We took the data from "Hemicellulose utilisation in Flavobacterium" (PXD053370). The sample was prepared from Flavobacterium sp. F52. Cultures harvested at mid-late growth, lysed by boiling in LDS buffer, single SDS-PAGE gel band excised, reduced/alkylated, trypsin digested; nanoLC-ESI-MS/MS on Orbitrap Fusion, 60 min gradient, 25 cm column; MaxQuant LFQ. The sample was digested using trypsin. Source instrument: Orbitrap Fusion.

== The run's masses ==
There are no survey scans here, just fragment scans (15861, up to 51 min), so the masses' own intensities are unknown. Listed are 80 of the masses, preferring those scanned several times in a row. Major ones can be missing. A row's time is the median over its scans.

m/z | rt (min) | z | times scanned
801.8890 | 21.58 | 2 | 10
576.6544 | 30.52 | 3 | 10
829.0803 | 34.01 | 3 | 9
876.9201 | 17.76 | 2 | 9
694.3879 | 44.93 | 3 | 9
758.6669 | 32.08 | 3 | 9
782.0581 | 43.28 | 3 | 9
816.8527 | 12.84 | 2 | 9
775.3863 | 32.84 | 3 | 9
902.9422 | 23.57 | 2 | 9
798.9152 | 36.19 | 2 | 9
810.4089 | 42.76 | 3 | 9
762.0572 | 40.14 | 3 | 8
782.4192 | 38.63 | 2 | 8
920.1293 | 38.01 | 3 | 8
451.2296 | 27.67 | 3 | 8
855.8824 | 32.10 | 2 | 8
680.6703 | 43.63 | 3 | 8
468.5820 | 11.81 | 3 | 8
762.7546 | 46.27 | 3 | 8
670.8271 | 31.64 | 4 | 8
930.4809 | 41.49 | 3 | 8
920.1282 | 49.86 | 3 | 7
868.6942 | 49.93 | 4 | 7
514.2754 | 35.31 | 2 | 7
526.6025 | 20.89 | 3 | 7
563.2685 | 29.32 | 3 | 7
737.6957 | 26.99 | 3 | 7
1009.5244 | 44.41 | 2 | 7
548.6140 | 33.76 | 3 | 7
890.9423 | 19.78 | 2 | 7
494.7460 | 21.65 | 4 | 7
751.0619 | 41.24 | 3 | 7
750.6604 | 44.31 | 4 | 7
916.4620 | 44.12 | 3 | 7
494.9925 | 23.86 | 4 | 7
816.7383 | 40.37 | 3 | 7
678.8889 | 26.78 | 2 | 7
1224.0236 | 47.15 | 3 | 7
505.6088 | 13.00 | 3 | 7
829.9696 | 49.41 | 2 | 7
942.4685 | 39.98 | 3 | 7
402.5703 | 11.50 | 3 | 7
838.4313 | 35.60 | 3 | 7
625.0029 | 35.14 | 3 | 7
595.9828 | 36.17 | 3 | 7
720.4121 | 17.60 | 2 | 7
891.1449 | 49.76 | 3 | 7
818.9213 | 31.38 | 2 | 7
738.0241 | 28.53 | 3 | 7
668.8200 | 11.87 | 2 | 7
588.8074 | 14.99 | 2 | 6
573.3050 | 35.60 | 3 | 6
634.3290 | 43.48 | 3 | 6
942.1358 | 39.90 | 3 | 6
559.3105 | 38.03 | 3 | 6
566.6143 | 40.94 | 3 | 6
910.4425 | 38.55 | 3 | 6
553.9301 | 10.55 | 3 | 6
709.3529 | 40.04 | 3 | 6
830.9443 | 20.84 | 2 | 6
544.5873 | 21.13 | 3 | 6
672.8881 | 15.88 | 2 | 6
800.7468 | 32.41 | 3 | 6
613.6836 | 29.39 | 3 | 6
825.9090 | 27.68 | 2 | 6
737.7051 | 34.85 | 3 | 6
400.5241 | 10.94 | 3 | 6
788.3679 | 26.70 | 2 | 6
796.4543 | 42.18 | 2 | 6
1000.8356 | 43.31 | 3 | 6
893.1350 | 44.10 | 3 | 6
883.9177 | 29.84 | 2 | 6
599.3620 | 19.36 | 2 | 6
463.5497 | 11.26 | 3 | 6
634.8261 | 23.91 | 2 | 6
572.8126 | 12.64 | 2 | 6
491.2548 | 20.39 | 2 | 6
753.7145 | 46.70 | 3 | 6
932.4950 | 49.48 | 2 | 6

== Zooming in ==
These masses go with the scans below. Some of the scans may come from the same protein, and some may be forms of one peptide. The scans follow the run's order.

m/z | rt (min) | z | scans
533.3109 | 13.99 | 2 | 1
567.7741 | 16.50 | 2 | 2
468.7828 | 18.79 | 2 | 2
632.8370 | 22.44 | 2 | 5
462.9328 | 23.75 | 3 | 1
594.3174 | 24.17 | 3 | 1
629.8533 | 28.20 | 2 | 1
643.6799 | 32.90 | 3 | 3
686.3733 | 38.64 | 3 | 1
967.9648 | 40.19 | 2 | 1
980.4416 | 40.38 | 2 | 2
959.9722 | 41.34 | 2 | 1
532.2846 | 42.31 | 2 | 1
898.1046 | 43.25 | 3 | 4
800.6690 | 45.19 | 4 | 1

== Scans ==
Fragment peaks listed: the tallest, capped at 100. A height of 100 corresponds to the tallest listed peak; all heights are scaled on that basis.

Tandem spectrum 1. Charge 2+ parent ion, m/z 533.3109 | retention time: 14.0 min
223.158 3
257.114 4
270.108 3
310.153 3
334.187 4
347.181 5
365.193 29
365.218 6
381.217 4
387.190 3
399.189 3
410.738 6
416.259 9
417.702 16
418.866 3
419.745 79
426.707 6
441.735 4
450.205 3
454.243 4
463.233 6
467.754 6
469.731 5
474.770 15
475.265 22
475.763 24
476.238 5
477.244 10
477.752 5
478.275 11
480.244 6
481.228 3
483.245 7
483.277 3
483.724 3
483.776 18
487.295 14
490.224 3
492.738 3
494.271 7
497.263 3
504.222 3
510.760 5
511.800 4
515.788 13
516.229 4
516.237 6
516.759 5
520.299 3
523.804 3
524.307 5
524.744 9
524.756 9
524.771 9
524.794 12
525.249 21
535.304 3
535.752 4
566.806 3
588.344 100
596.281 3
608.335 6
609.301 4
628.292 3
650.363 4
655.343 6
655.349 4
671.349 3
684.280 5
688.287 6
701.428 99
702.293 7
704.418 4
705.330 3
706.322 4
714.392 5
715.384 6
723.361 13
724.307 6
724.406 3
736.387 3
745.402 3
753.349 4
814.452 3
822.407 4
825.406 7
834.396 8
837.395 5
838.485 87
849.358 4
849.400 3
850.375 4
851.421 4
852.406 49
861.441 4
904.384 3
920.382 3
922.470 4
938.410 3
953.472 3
Peak labels: [(416.26, "y3+ +IQR"), (487.30, "y4+ +A"), (588.34, "y5+ +T"), (701.43, "y6+ +I"), (838.49, "y7+ +H"), (419.75, "y7++"), (483.78, "y8++ +Q"), (365.19, "b3+ +VQH"), (478.28, "b4+ +I"), (650.36, "b6+ +TA"), (410.74, "y7-H2O++"), (474.77, "y8-H2O++"), (475.27, "y8-NH3++"), (347.18, "b3-H2O+"), (524.31, "parent-H2O++"), (524.79, "parent-NH3++"), (475.76, "y8-NH3++ M+1")]
Putative IDs:
* VQHITAIQR (confidence 0.99)
Source protein: DNA mismatch repair protein MutS (mutS, A0ABY0M578, Flavobacterium anhuiense)

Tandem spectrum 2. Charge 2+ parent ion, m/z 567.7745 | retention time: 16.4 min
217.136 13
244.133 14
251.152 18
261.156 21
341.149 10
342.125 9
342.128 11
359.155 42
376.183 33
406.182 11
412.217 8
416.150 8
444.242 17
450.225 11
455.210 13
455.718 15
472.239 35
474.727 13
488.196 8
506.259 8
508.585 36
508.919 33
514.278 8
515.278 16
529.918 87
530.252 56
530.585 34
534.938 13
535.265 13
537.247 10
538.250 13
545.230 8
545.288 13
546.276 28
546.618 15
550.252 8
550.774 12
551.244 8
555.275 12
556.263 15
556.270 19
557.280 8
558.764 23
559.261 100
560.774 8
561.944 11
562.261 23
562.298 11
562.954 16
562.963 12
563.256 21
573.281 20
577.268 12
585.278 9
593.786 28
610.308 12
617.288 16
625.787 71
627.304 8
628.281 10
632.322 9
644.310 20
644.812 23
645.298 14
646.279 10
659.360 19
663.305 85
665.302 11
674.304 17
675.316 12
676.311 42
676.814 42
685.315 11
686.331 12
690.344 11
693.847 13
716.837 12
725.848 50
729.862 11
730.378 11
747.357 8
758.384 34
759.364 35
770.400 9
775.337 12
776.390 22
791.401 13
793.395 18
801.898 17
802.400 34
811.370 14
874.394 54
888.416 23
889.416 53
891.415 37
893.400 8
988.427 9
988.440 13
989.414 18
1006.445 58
Peak labels: [(261.16, "y2+ +NK"), (376.18, "y3+ +D"), (562.26, "y4+ +W"), (663.31, "y5+ +T"), (776.39, "y6+ +L"), (891.42, "y7+ +D"), (1006.45, "y8+ +D"), (244.13, "b2+ +KD"), (359.16, "b3+ +D"), (472.24, "b4+ +L"), (573.28, "b5+ +T"), (759.36, "b6+ +W"), (874.39, "b7+ +D"), (988.44, "b8+ +N"), (545.23, "y4-NH3+"), (645.30, "y5-H2O+"), (646.28, "y5-NH3+"), (758.38, "y6-H2O+"), (989.41, "y8-NH3+"), (341.15, "b3-H2O+"), (342.13, "b3-NH3+"), (455.21, "b4-NH3+"), (555.28, "b5-H2O+"), (556.26, "b5-NH3+"), (444.24, "a4+"), (545.29, "a5+"), (558.76, "parent-H2O++"), (559.26, "parent-NH3++")]
Putative IDs:
* KDDLTWDNK (confidence 0.99)
Source protein: DUF3078 domain containing protein (NU08_0769, A0A444W2J4, Flavobacterium anhuiense)

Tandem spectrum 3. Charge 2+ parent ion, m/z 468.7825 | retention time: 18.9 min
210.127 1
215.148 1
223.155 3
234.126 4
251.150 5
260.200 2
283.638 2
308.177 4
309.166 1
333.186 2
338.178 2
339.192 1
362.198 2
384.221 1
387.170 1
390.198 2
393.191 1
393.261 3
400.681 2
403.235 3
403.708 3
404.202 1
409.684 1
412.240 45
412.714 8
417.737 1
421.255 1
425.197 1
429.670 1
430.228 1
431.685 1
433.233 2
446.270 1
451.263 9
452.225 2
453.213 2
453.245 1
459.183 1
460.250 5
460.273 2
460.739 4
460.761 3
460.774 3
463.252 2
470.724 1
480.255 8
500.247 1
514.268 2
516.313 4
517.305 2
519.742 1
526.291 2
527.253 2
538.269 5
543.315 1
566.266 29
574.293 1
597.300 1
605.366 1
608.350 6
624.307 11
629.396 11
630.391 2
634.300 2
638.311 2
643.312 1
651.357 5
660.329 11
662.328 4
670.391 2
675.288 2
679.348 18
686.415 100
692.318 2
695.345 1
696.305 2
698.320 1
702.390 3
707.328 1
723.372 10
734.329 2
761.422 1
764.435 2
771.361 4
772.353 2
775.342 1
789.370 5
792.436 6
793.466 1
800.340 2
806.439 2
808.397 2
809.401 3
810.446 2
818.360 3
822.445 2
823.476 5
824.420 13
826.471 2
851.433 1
Peak labels: [(516.31, "y4+"), (629.40, "y5+ +L"), (686.42, "y6+ +G"), (823.48, "y7+ +H"), (412.24, "y7++"), (251.15, "b2+ +IH"), (421.26, "b4+ +GL"), (223.16, "a2+"), (393.26, "a4+"), (460.27, "parent-NH3++")]
Putative IDs:
* IHGLIVER (confidence 0.99)
Source protein: glutaryl-CoA dehydrogenase (ETF) (NU08_0870, A0A444W2W1, Flavobacterium anhuiense)

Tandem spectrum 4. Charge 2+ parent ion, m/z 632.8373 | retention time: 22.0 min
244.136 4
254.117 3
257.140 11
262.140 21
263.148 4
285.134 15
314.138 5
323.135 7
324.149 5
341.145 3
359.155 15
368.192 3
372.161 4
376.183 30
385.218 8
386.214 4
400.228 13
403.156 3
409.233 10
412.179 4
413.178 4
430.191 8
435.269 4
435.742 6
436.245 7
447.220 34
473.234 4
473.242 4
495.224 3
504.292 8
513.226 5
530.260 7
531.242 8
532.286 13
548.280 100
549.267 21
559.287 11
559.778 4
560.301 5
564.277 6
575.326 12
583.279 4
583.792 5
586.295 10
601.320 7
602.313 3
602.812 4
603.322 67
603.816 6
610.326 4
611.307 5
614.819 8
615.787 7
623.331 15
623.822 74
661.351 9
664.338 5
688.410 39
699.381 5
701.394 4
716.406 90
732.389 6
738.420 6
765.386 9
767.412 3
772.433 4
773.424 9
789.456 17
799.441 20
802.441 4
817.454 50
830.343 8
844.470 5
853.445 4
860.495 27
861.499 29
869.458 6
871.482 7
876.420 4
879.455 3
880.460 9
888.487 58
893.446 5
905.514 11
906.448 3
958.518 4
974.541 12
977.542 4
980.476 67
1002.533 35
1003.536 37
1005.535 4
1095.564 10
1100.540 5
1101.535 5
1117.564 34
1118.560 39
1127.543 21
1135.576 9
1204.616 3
Peak labels: no assignments
Putative IDs: no peptide assigned
Some peaks fit a peptide that may have been co-isolated: RVEFAITANDK/2 at m/z 632.34, with y2+ 262.14, y3+ 376.18, b3+ 385.22, y4+ 447.22, b4+ 532.29, b5+ 603.32, y6+ 661.35, b6+ 716.41, y7+ 732.39, b7+ 817.45, y8+ 879.46, b9+ 1002.53, b10+ 1117.56

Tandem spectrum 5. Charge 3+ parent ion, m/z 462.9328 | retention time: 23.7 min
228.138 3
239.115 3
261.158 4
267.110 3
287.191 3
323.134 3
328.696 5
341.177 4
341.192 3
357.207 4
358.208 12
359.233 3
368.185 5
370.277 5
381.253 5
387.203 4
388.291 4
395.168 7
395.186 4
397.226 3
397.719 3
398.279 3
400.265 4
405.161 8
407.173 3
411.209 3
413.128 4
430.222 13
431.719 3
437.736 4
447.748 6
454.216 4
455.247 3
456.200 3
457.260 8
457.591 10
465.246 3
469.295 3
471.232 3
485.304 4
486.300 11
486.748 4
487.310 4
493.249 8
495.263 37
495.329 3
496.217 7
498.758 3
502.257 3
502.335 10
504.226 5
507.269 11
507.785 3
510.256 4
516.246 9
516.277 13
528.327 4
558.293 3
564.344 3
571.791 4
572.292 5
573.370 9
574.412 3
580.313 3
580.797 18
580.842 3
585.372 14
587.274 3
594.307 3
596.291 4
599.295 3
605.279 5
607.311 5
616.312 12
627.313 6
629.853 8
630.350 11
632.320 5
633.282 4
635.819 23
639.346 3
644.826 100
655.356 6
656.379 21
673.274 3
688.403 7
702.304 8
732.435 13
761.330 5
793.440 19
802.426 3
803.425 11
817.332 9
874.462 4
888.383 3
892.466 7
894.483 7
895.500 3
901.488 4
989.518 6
Peak labels: [(261.16, "y2+ +NK"), (358.21, "y3+ +P"), (486.30, "y4+ +K"), (585.37, "y5+ +V"), (732.44, "y6+ +F"), (892.47, "y7+ +C(cam)"), (989.52, "y8+ +P"), (495.26, "y8++"), (580.31, "y10++ +GL"), (629.85, "y11++ +V"), (398.28, "b4+"), (495.33, "b5+ +P"), (655.36, "b6+ +C(cam)"), (802.43, "b7+ +F"), (901.49, "b8+ +V"), (341.18, "y3-NH3+"), (486.75, "y8-NH3++"), (381.25, "b4-NH3+"), (370.28, "a4+"), (457.26, "parent-NH3+++"), (407.17, "C(cam)FV internal"), (504.23, "PC(cam)FV internal"), (632.32, "PC(cam)FVK internal"), (457.59, "parent-NH3+++ M+1"), (630.35, "y11++ M+1")]
Putative IDs:
* KVGLPC(cam)FVKPNK (confidence 0.99)
Source protein: D-alanine--D-alanine ligase (ddl, A0A444VTY9, Flavobacterium anhuiense)

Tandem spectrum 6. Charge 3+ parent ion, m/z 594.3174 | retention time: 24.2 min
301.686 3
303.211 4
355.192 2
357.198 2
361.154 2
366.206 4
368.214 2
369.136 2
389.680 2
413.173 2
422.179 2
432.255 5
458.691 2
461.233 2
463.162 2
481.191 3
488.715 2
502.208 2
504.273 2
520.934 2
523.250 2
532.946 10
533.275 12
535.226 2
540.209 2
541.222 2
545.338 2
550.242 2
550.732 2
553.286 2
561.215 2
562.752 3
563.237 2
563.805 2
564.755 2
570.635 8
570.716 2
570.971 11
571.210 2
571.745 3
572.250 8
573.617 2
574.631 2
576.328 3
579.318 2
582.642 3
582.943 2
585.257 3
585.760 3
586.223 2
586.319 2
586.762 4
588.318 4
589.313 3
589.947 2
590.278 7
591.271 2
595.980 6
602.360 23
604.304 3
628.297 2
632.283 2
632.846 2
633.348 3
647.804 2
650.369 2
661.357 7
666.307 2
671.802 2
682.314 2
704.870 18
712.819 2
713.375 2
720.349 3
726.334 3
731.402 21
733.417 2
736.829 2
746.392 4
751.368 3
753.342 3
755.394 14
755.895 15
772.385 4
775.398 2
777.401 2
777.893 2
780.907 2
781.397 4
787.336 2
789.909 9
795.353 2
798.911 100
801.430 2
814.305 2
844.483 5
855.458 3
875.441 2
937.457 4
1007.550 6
Peak labels: [(303.21, "y2+ +KR"), (432.26, "y3+ +E"), (545.34, "y4+ +I"), (602.36, "y5+ +G"), (301.69, "y5++"), (731.40, "y6+ +E"), (366.21, "y6++"), (844.48, "y7+ +L"), (661.36, "b7+"), (937.46, "b9+ +EF"), (357.20, "y6-H2O++"), (772.39, "b8-H2O+"), (588.32, "parent-H2O+++")]
Putative IDs:
* SISTSGKEFLEGIEKR (confidence 0.90)
Source protein: DNA mismatch repair protein MutS (mutS, A0ABY0M578, Flavobacterium anhuiense)

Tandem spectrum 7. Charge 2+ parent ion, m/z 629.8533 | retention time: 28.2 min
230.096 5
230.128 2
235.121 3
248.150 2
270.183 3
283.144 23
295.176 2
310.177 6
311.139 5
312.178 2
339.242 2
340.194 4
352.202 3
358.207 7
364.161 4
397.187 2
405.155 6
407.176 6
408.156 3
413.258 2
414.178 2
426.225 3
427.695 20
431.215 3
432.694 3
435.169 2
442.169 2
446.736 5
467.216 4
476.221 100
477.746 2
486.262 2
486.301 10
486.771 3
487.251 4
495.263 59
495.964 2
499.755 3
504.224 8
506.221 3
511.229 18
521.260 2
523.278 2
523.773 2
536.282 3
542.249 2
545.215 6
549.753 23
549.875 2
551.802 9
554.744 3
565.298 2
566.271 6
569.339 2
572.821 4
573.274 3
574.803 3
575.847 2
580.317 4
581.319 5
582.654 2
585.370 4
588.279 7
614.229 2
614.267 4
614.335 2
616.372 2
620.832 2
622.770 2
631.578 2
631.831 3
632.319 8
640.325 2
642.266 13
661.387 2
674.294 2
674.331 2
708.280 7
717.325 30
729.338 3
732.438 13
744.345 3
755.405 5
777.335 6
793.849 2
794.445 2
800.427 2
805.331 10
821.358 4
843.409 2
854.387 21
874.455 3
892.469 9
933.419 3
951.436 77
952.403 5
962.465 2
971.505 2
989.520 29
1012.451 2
Against scan 5, this peptide measures about 128.08 Da lighter. Recurring here: that scan's y3+, y4+, y5+, y6+, y7+, y8+, y8++ and y10++. Moved by the same mass: scan 5's b7+ to 674.33 (b6+ here).
Peak labels: [(358.21, "y3+ +PNK"), (486.30, "y4+ +K"), (585.37, "y5+ +V"), (732.44, "y6+ +F"), (892.47, "y7+ +C(cam)"), (446.74, "y7++"), (989.52, "y8+ +P"), (495.26, "y8++"), (551.80, "y9++ +L"), (580.32, "y10++ +G"), (270.18, "b3+ +VGL"), (674.33, "b6+ +PC(cam)F"), (340.19, "y3-H2O+"), (405.16, "PC(cam)F internal"), (407.18, "C(cam)FV internal"), (504.22, "PC(cam)FV internal"), (632.32, "PC(cam)FVK internal")]
Putative IDs:
* VGLPC(cam)FVKPNK (confidence 0.99)
Source protein: D-alanine--D-alanine ligase (ddl, A0A444VTY9, Flavobacterium anhuiense)

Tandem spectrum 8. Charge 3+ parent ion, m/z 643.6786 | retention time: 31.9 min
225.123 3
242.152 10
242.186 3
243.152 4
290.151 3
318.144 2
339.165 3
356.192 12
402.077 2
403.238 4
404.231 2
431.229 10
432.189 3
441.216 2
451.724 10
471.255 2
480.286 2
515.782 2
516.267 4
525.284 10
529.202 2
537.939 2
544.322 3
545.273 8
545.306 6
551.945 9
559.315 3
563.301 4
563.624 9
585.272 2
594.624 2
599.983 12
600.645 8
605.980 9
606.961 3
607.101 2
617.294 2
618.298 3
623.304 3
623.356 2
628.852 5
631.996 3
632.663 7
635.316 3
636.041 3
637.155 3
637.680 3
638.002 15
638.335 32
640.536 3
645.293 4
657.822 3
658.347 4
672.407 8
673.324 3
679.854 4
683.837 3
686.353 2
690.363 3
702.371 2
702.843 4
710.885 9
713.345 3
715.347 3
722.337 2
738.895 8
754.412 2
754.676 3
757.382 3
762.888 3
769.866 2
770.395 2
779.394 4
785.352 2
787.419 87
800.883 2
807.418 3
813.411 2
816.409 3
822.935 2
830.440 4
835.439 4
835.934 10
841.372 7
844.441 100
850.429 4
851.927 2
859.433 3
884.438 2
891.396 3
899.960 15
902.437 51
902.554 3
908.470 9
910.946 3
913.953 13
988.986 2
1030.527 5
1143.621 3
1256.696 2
Peak labels: [(559.32, "y5+"), (690.36, "y6+ +M"), (902.44, "y8+ +PD"), (451.72, "y8++"), (1030.53, "y9+ +K"), (1143.62, "y10+ +L"), (1256.70, "y11+ +L"), (628.85, "y11++"), (787.42, "y14++ +P(ox)GF"), (525.28, "y14+++"), (844.44, "y15++ +N"), (908.47, "y16++ +Q"), (605.98, "y16+++"), (242.15, "b2+ +LQ"), (356.19, "b3+ +N"), (673.32, "b6+ +P(ox)GF"), (242.19, "y2-H2O+"), (884.44, "y8-H2O+"), (563.30, "y10-H2O++"), (835.93, "y15-NH3++"), (899.96, "y16-NH3++"), (225.12, "b2-NH3+"), (339.17, "b3-NH3+"), (637.68, "parent-H2O+++"), (638.00, "parent-NH3+++"), (318.14, "P(ox)GF internal"), (431.23, "P(ox)GFL internal"), (432.19, "NP(ox)GF internal"), (529.20, "PDMNA internal"), (672.41, "P(ox)GFLLK internal"), (638.34, "parent-NH3+++ M+1")]
Putative IDs:
* LQNP(ox)GFLLKPDMNANIK (confidence 0.98)

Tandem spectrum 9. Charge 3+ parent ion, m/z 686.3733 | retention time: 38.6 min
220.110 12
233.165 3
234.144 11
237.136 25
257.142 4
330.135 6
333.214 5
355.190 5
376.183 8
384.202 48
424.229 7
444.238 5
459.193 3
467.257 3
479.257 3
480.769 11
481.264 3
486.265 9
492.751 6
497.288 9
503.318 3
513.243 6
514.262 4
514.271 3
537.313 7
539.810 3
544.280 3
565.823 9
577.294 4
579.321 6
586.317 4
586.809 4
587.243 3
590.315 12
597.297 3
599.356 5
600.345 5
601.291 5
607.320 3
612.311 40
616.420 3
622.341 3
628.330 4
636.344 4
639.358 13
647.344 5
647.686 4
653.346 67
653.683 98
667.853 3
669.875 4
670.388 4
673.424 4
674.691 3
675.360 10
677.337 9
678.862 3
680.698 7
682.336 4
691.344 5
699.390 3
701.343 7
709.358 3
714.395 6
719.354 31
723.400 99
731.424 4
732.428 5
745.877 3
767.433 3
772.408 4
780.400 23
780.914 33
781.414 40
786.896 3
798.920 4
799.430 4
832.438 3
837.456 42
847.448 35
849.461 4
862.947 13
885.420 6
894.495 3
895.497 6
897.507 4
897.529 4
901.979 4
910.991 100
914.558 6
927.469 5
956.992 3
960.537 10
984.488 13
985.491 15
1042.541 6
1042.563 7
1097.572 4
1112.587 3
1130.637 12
Peak labels: [(234.14, "y2+ +SK"), (333.21, "y3+ +V"), (590.32, "y5+ +EQ"), (719.35, "y6+ +E"), (847.45, "y7+ +K"), (424.23, "y7++"), (960.54, "y8+ +L"), (480.77, "y8++"), (537.31, "y9++ +L"), (1130.64, "y10+ +G"), (565.82, "y10++"), (639.36, "y11++ +F"), (723.40, "y13++ +PA"), (780.91, "y14++ +D"), (837.46, "y15++ +I"), (910.99, "y16++ +F"), (653.35, "y17+++ +H"), (237.14, "b2+ +VH"), (384.20, "b3+ +F"), (497.29, "b4+ +I"), (612.31, "b5+ +D"), (709.36, "b6+ +P"), (355.19, "b6++"), (780.40, "b7+ +A"), (927.47, "b8+ +F"), (984.49, "b9+ +G"), (492.75, "b9++"), (1097.57, "b10+ +L"), (669.88, "b12++ +LK"), (798.92, "b14++ +EE"), (862.95, "b15++ +Q"), (444.24, "y4-NH3+"), (701.34, "y6-H2O+"), (714.40, "y13-H2O++"), (772.41, "y14-NH3++"), (901.98, "y16-H2O++"), (680.70, "parent-NH3+++"), (376.18, "FID internal"), (513.24, "HFID internal"), (599.36, "PAFGLL internal"), (653.68, "y17+++ M+1"), (781.41, "y14++ M+1"), (985.49, "b9+ M+1")]
Putative IDs:
* VHFIDPAFGLLKEEQVSK (confidence 0.99)
Source protein: SnoaL-like domain-containing protein (SAMN02927916_1966, A0ABY0LMZ3, Flavobacterium anhuiense)

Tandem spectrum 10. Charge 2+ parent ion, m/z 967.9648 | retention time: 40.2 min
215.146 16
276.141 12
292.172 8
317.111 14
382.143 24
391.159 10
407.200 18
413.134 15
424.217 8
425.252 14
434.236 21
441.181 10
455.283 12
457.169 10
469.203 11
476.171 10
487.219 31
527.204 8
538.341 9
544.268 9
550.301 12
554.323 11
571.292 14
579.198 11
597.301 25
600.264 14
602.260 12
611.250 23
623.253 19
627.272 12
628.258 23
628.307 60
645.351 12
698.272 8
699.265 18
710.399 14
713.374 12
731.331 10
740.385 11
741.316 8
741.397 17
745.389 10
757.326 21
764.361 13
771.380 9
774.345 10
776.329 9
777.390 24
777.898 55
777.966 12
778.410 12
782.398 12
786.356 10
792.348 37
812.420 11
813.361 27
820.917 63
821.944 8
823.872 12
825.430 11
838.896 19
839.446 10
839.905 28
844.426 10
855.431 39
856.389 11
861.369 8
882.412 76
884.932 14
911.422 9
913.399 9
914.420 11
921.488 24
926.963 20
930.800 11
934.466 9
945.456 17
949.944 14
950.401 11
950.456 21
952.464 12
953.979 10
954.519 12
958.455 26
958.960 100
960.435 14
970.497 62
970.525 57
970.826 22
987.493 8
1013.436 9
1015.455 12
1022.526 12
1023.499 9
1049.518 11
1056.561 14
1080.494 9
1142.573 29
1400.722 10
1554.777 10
Peak labels: [(434.24, "y3+ +WTK"), (597.30, "y4+ +Y"), (710.40, "y5+ +I"), (921.49, "y8+ +GPG"), (1022.53, "y9+ +T"), (777.39, "y14++"), (820.92, "y15++ +S"), (382.14, "b3+ +FM(ox)S"), (913.40, "b8+"), (812.42, "y15-NH3++"), (950.46, "b9-CH4SO+"), (958.96, "parent-H2O++")]
Putative IDs:
* FM(ox)SPGYLTTGPGIYWTK (confidence 0.90)
Source protein: a variant or close relative of DUF3078 domain containing protein (NU08_0769, A0A444W2J4, Flavobacterium anhuiense)

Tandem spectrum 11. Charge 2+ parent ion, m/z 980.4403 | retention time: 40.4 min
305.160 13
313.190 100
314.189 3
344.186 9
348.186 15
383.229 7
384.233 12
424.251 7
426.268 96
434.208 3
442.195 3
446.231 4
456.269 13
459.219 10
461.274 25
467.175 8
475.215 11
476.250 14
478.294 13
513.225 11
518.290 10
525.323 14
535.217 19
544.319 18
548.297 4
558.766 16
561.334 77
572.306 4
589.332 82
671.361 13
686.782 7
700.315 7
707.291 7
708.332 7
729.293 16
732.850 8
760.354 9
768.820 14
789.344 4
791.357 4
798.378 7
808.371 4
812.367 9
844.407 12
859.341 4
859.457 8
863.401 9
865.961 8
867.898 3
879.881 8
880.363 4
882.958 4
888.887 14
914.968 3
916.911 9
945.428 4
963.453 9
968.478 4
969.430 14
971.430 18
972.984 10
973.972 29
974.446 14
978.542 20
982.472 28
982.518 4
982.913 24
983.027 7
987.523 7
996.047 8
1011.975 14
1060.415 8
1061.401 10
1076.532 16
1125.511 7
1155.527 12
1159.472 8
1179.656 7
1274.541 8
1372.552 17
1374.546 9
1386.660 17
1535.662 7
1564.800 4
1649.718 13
Peak labels: [(859.34, "y7+"), (1060.42, "y9+ +NS"), (1159.47, "y10+ +V"), (313.19, "b3+ +ALQ"), (426.27, "b4+ +L"), (589.33, "b5+ +Y"), (1535.66, "b14+"), (879.88, "y15-NH3++"), (572.31, "b5-NH3+"), (561.33, "a5+"), (971.43, "parent-H2O++"), (475.22, "YPDV internal"), (513.23, "PDVNS internal")]
Putative IDs:
* ALQLYPDVNSMMDGDYK (confidence 0.90)

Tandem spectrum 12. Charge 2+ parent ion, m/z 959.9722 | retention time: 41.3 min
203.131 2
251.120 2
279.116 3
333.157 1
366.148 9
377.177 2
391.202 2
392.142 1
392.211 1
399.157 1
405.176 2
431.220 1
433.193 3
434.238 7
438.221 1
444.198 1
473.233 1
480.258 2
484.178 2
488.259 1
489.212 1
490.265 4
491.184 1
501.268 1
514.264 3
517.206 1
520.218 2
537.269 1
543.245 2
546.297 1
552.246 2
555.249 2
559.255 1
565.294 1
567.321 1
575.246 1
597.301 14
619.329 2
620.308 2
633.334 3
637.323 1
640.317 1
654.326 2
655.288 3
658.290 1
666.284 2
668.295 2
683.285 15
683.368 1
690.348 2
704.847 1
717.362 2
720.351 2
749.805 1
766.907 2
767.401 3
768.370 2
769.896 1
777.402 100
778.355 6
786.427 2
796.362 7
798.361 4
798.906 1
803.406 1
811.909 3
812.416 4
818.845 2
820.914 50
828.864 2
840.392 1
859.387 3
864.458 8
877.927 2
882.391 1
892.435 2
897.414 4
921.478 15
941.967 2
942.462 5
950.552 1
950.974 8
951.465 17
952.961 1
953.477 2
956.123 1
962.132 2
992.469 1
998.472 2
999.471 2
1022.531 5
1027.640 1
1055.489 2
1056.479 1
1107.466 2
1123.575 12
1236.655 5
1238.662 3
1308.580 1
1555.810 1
Relative to scan 10, the neutral mass is about 15.99 Da lighter. The peaks in common include that scan's y3+, y4+, y8+, y9+, y14++ and y15++. Shifted by that mass: that scan's b3+ to 366.15, b8+ to 897.41.
Peak labels: [(434.24, "y3+ +WTK"), (597.30, "y4+ +Y"), (767.40, "y6+ +GI"), (864.46, "y7+ +P"), (921.48, "y8+ +G"), (1022.53, "y9+ +T"), (1123.58, "y10+ +T"), (1236.66, "y11+ +L"), (777.40, "y14++ +PGY"), (820.91, "y15++ +S"), (279.12, "b2+ +FM"), (366.15, "b3+ +S"), (520.22, "b5+ +PG"), (683.29, "b6+ +Y"), (796.36, "b7+ +L"), (897.41, "b8+ +T"), (998.47, "b9+ +T"), (1055.49, "b10+ +G"), (720.35, "y13-NH3++"), (811.91, "y15-H2O++"), (812.42, "y15-NH3++"), (877.93, "y16-NH3++"), (778.36, "b7-H2O+"), (251.12, "a2+"), (655.29, "a6+"), (768.37, "a7+"), (950.97, "parent-H2O++"), (951.47, "parent-NH3++"), (405.18, "SPGY internal"), (999.47, "b9+ M+1")]
Putative IDs:
* FMSPGYLTTGPGIYWTK (confidence 0.99)
Source protein: a variant or close relative of DUF3078 domain containing protein (NU08_0769, A0A444W2J4, Flavobacterium anhuiense)

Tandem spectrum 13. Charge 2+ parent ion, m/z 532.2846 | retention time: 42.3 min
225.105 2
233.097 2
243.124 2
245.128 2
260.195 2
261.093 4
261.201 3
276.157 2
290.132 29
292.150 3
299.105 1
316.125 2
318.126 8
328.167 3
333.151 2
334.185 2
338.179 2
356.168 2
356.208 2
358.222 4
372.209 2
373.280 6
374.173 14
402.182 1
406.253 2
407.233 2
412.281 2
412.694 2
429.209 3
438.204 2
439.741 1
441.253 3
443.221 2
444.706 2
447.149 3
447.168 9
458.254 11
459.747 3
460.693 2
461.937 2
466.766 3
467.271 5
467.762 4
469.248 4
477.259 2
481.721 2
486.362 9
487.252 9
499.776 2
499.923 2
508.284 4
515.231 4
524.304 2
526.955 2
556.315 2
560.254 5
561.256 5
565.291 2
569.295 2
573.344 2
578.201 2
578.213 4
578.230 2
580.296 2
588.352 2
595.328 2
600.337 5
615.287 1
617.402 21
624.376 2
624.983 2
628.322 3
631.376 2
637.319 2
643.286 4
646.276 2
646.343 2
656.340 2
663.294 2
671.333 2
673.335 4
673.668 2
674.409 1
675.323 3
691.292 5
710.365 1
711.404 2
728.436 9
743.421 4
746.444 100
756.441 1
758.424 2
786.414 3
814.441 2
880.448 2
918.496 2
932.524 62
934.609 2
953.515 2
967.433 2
Peak labels: [(260.20, "y2+ +LK"), (373.28, "y3+ +L"), (486.36, "y4+ +L"), (617.40, "y5+ +M"), (746.44, "y6+ +E"), (932.52, "y7+ +W"), (466.77, "y7++"), (318.13, "b2+ +MW"), (447.17, "b3+ +E"), (578.21, "b4+ +M"), (691.29, "b5+ +L"), (728.44, "y6-H2O+"), (458.25, "y7-NH3++"), (290.13, "a2+"), (663.29, "a5+"), (374.17, "EML internal"), (560.25, "WEML internal")]
Putative IDs:
* MWEMLLLK (confidence 0.99)
Source protein: SnoaL-like domain-containing protein (SAMN02927916_1966, A0ABY0LMZ3, Flavobacterium anhuiense)

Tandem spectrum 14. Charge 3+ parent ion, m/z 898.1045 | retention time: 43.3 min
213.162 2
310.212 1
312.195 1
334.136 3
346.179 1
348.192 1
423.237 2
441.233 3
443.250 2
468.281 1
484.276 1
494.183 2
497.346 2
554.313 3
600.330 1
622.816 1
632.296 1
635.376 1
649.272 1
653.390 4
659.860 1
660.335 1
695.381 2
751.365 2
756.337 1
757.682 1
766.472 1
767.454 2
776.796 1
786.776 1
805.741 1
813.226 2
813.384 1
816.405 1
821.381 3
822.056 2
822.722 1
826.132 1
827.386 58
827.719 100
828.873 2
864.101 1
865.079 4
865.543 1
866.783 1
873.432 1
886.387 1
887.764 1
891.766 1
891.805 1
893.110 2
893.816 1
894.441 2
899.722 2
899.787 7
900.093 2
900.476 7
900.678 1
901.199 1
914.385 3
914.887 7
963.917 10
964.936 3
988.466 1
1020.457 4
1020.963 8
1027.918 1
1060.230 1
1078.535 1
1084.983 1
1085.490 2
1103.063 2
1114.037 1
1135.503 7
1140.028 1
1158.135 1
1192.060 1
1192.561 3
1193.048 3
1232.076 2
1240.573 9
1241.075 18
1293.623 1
Peak labels: [(695.38, "y6+"), (348.19, "y6++"), (756.34, "y12++"), (914.39, "y15++ +SDN"), (963.92, "y16++ +V"), (1020.46, "y17++ +I"), (1084.98, "y18++ +E"), (1135.50, "y19++ +T"), (1192.06, "y20++ +I"), (1240.57, "y21++ +P"), (827.39, "y21+++"), (865.08, "y22+++ +L"), (213.16, "b2+ +VL"), (310.21, "b3+ +P"), (653.39, "b6+ +ITE"), (766.47, "b7+ +I"), (865.54, "b8+ +V"), (1085.49, "y9-NH3+"), (1232.08, "y21-NH3++"), (635.38, "b6-H2O+"), (827.72, "y21+++ M+1"), (914.89, "y15++ M+1"), (1020.96, "y17++ M+1"), (1192.56, "y20++ M+1"), (1241.08, "y21++ M+1")]
Putative IDs:
* VLPITEIVSDNDFFDYEAKYEGK (confidence 0.90)
Source protein: D-alanine--D-alanine ligase (ddl, A0A444VTY9, Flavobacterium anhuiense)

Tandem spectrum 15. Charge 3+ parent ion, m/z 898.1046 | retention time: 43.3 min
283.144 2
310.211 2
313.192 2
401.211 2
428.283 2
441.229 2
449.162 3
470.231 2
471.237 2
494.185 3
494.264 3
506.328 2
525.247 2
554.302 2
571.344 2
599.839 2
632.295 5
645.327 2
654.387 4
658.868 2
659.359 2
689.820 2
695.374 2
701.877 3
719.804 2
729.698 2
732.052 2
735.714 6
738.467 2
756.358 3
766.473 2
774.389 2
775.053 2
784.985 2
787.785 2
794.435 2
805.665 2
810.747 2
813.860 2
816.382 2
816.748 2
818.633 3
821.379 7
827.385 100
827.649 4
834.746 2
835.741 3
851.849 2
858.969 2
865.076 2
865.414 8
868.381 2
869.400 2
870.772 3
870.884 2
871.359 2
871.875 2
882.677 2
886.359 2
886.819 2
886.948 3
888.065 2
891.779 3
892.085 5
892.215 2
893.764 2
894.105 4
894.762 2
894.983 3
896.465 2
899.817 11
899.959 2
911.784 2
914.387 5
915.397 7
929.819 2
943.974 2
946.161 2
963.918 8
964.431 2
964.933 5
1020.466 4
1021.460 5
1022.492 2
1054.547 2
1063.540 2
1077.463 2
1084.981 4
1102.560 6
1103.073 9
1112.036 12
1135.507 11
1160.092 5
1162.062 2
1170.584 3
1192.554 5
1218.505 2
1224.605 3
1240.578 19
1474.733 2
Same precursor as scan 14 and at about the same time. Recurring here: scan 14's y15++, y16++, y17++, y18++, y19++, y21++, y21+++ and y22+++.
Peak labels: [(695.37, "y6+"), (870.88, "y14++"), (914.39, "y15++ +S"), (963.92, "y16++ +V"), (1020.47, "y17++ +I"), (1084.98, "y18++ +E"), (1135.51, "y19++ +T"), (1240.58, "y21++ +PI"), (827.39, "y21+++"), (865.08, "y22+++ +L"), (310.21, "b3+ +VLP"), (766.47, "b7+"), (689.82, "y11-H2O++"), (506.33, "b5-H2O+"), (892.09, "parent-H2O+++")]
Putative IDs:
* VLPITEIVSDNDFFDYEAKYEGK (confidence 0.90)
Source protein: D-alanine--D-alanine ligase (ddl, A0A444VTY9, Flavobacterium anhuiense)

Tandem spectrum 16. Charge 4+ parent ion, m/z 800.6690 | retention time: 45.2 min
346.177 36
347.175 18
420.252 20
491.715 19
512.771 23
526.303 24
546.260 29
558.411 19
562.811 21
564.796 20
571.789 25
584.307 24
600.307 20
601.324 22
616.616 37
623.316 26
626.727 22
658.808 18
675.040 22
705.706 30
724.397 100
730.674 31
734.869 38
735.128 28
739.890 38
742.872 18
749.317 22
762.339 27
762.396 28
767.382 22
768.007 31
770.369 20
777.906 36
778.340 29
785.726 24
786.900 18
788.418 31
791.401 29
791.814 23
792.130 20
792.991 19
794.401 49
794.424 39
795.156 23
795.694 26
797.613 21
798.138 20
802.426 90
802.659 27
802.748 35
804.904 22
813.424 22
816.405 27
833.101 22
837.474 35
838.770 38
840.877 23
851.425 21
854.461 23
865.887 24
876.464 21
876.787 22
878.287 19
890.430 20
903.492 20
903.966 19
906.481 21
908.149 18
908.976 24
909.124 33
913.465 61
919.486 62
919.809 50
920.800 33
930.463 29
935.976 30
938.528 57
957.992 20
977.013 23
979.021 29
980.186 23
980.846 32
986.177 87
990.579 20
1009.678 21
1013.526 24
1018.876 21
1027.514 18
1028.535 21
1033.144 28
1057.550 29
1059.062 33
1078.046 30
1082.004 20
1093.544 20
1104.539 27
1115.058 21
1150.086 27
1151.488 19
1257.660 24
Peak labels: [(724.40, "y6+"), (837.47, "y7+ +L"), (938.53, "y8+ +T"), (562.81, "y9++ +W"), (786.90, "y12++ +WDF"), (1057.55, "y17++"), (1150.09, "y19++ +NA"), (876.46, "y22+++ +NTI"), (346.18, "b3+ +MIT"), (777.91, "y12-H2O++")]
Putative IDs:
* MITVQNTINASINKVWDFWTLPEHITK (confidence 0.90)

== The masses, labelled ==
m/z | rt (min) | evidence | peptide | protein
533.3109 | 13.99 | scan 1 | VQHITAIQR | mutS
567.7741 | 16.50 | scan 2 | KDDLTWDNK | DUF3078 domain containing protein (A0A444W2J4)
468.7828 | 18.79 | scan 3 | IHGLIVER | glutaryl-CoA dehydrogenase (ETF) (A0A444W2W1)
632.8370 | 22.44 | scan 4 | unassigned | -
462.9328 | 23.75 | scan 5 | KVGLPC(cam)FVKPNK | ddl
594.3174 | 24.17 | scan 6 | SISTSGKEFLEGIEKR | mutS
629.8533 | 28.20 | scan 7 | VGLPC(cam)FVKPNK | ddl
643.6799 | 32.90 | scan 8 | LQNP(ox)GFLLKPDMNANIK | -
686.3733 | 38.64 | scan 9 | VHFIDPAFGLLKEEQVSK | SnoaL-like domain-containing protein (A0ABY0LMZ3)
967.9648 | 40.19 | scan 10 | FM(ox)SPGYLTTGPGIYWTK | a variant or close relative of DUF3078 domain containing protein (A0A444W2J4)
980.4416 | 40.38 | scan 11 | ALQLYPDVNSMMDGDYK | -
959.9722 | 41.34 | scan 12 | FMSPGYLTTGPGIYWTK | a variant or close relative of DUF3078 domain containing protein (A0A444W2J4)
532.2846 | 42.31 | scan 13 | MWEMLLLK | SnoaL-like domain-containing protein (A0ABY0LMZ3)
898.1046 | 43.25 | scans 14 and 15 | VLPITEIVSDNDFFDYEAKYEGK | ddl
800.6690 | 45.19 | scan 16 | MITVQNTINASINKVWDFWTLPEHITK | -

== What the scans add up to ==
- Scans 1 and 6: 2 peptides of DNA mismatch repair protein MutS (mutS, A0ABY0M578, Flavobacterium anhuiense). These scans cover residues 253-261 and 441-456 of its 868 residues.
- Scans 2, 10 and 12: 2 peptides of DUF3078 domain containing protein (NU08_0769, A0A444W2J4, Flavobacterium anhuiense) or of its close relatives.
- Scans 5, 7, 14 and 15: 3 peptides of D-alanine--D-alanine ligase (ddl, A0A444VTY9, Flavobacterium anhuiense). These scans cover residues 160-171 and 225-247 of its 333 residues.
- Scans 9 and 13: 2 peptides of SnoaL-like domain-containing protein (SAMN02927916_1966, A0ABY0LMZ3, Flavobacterium anhuiense). These scans cover residues 31-56 of its 155 residues.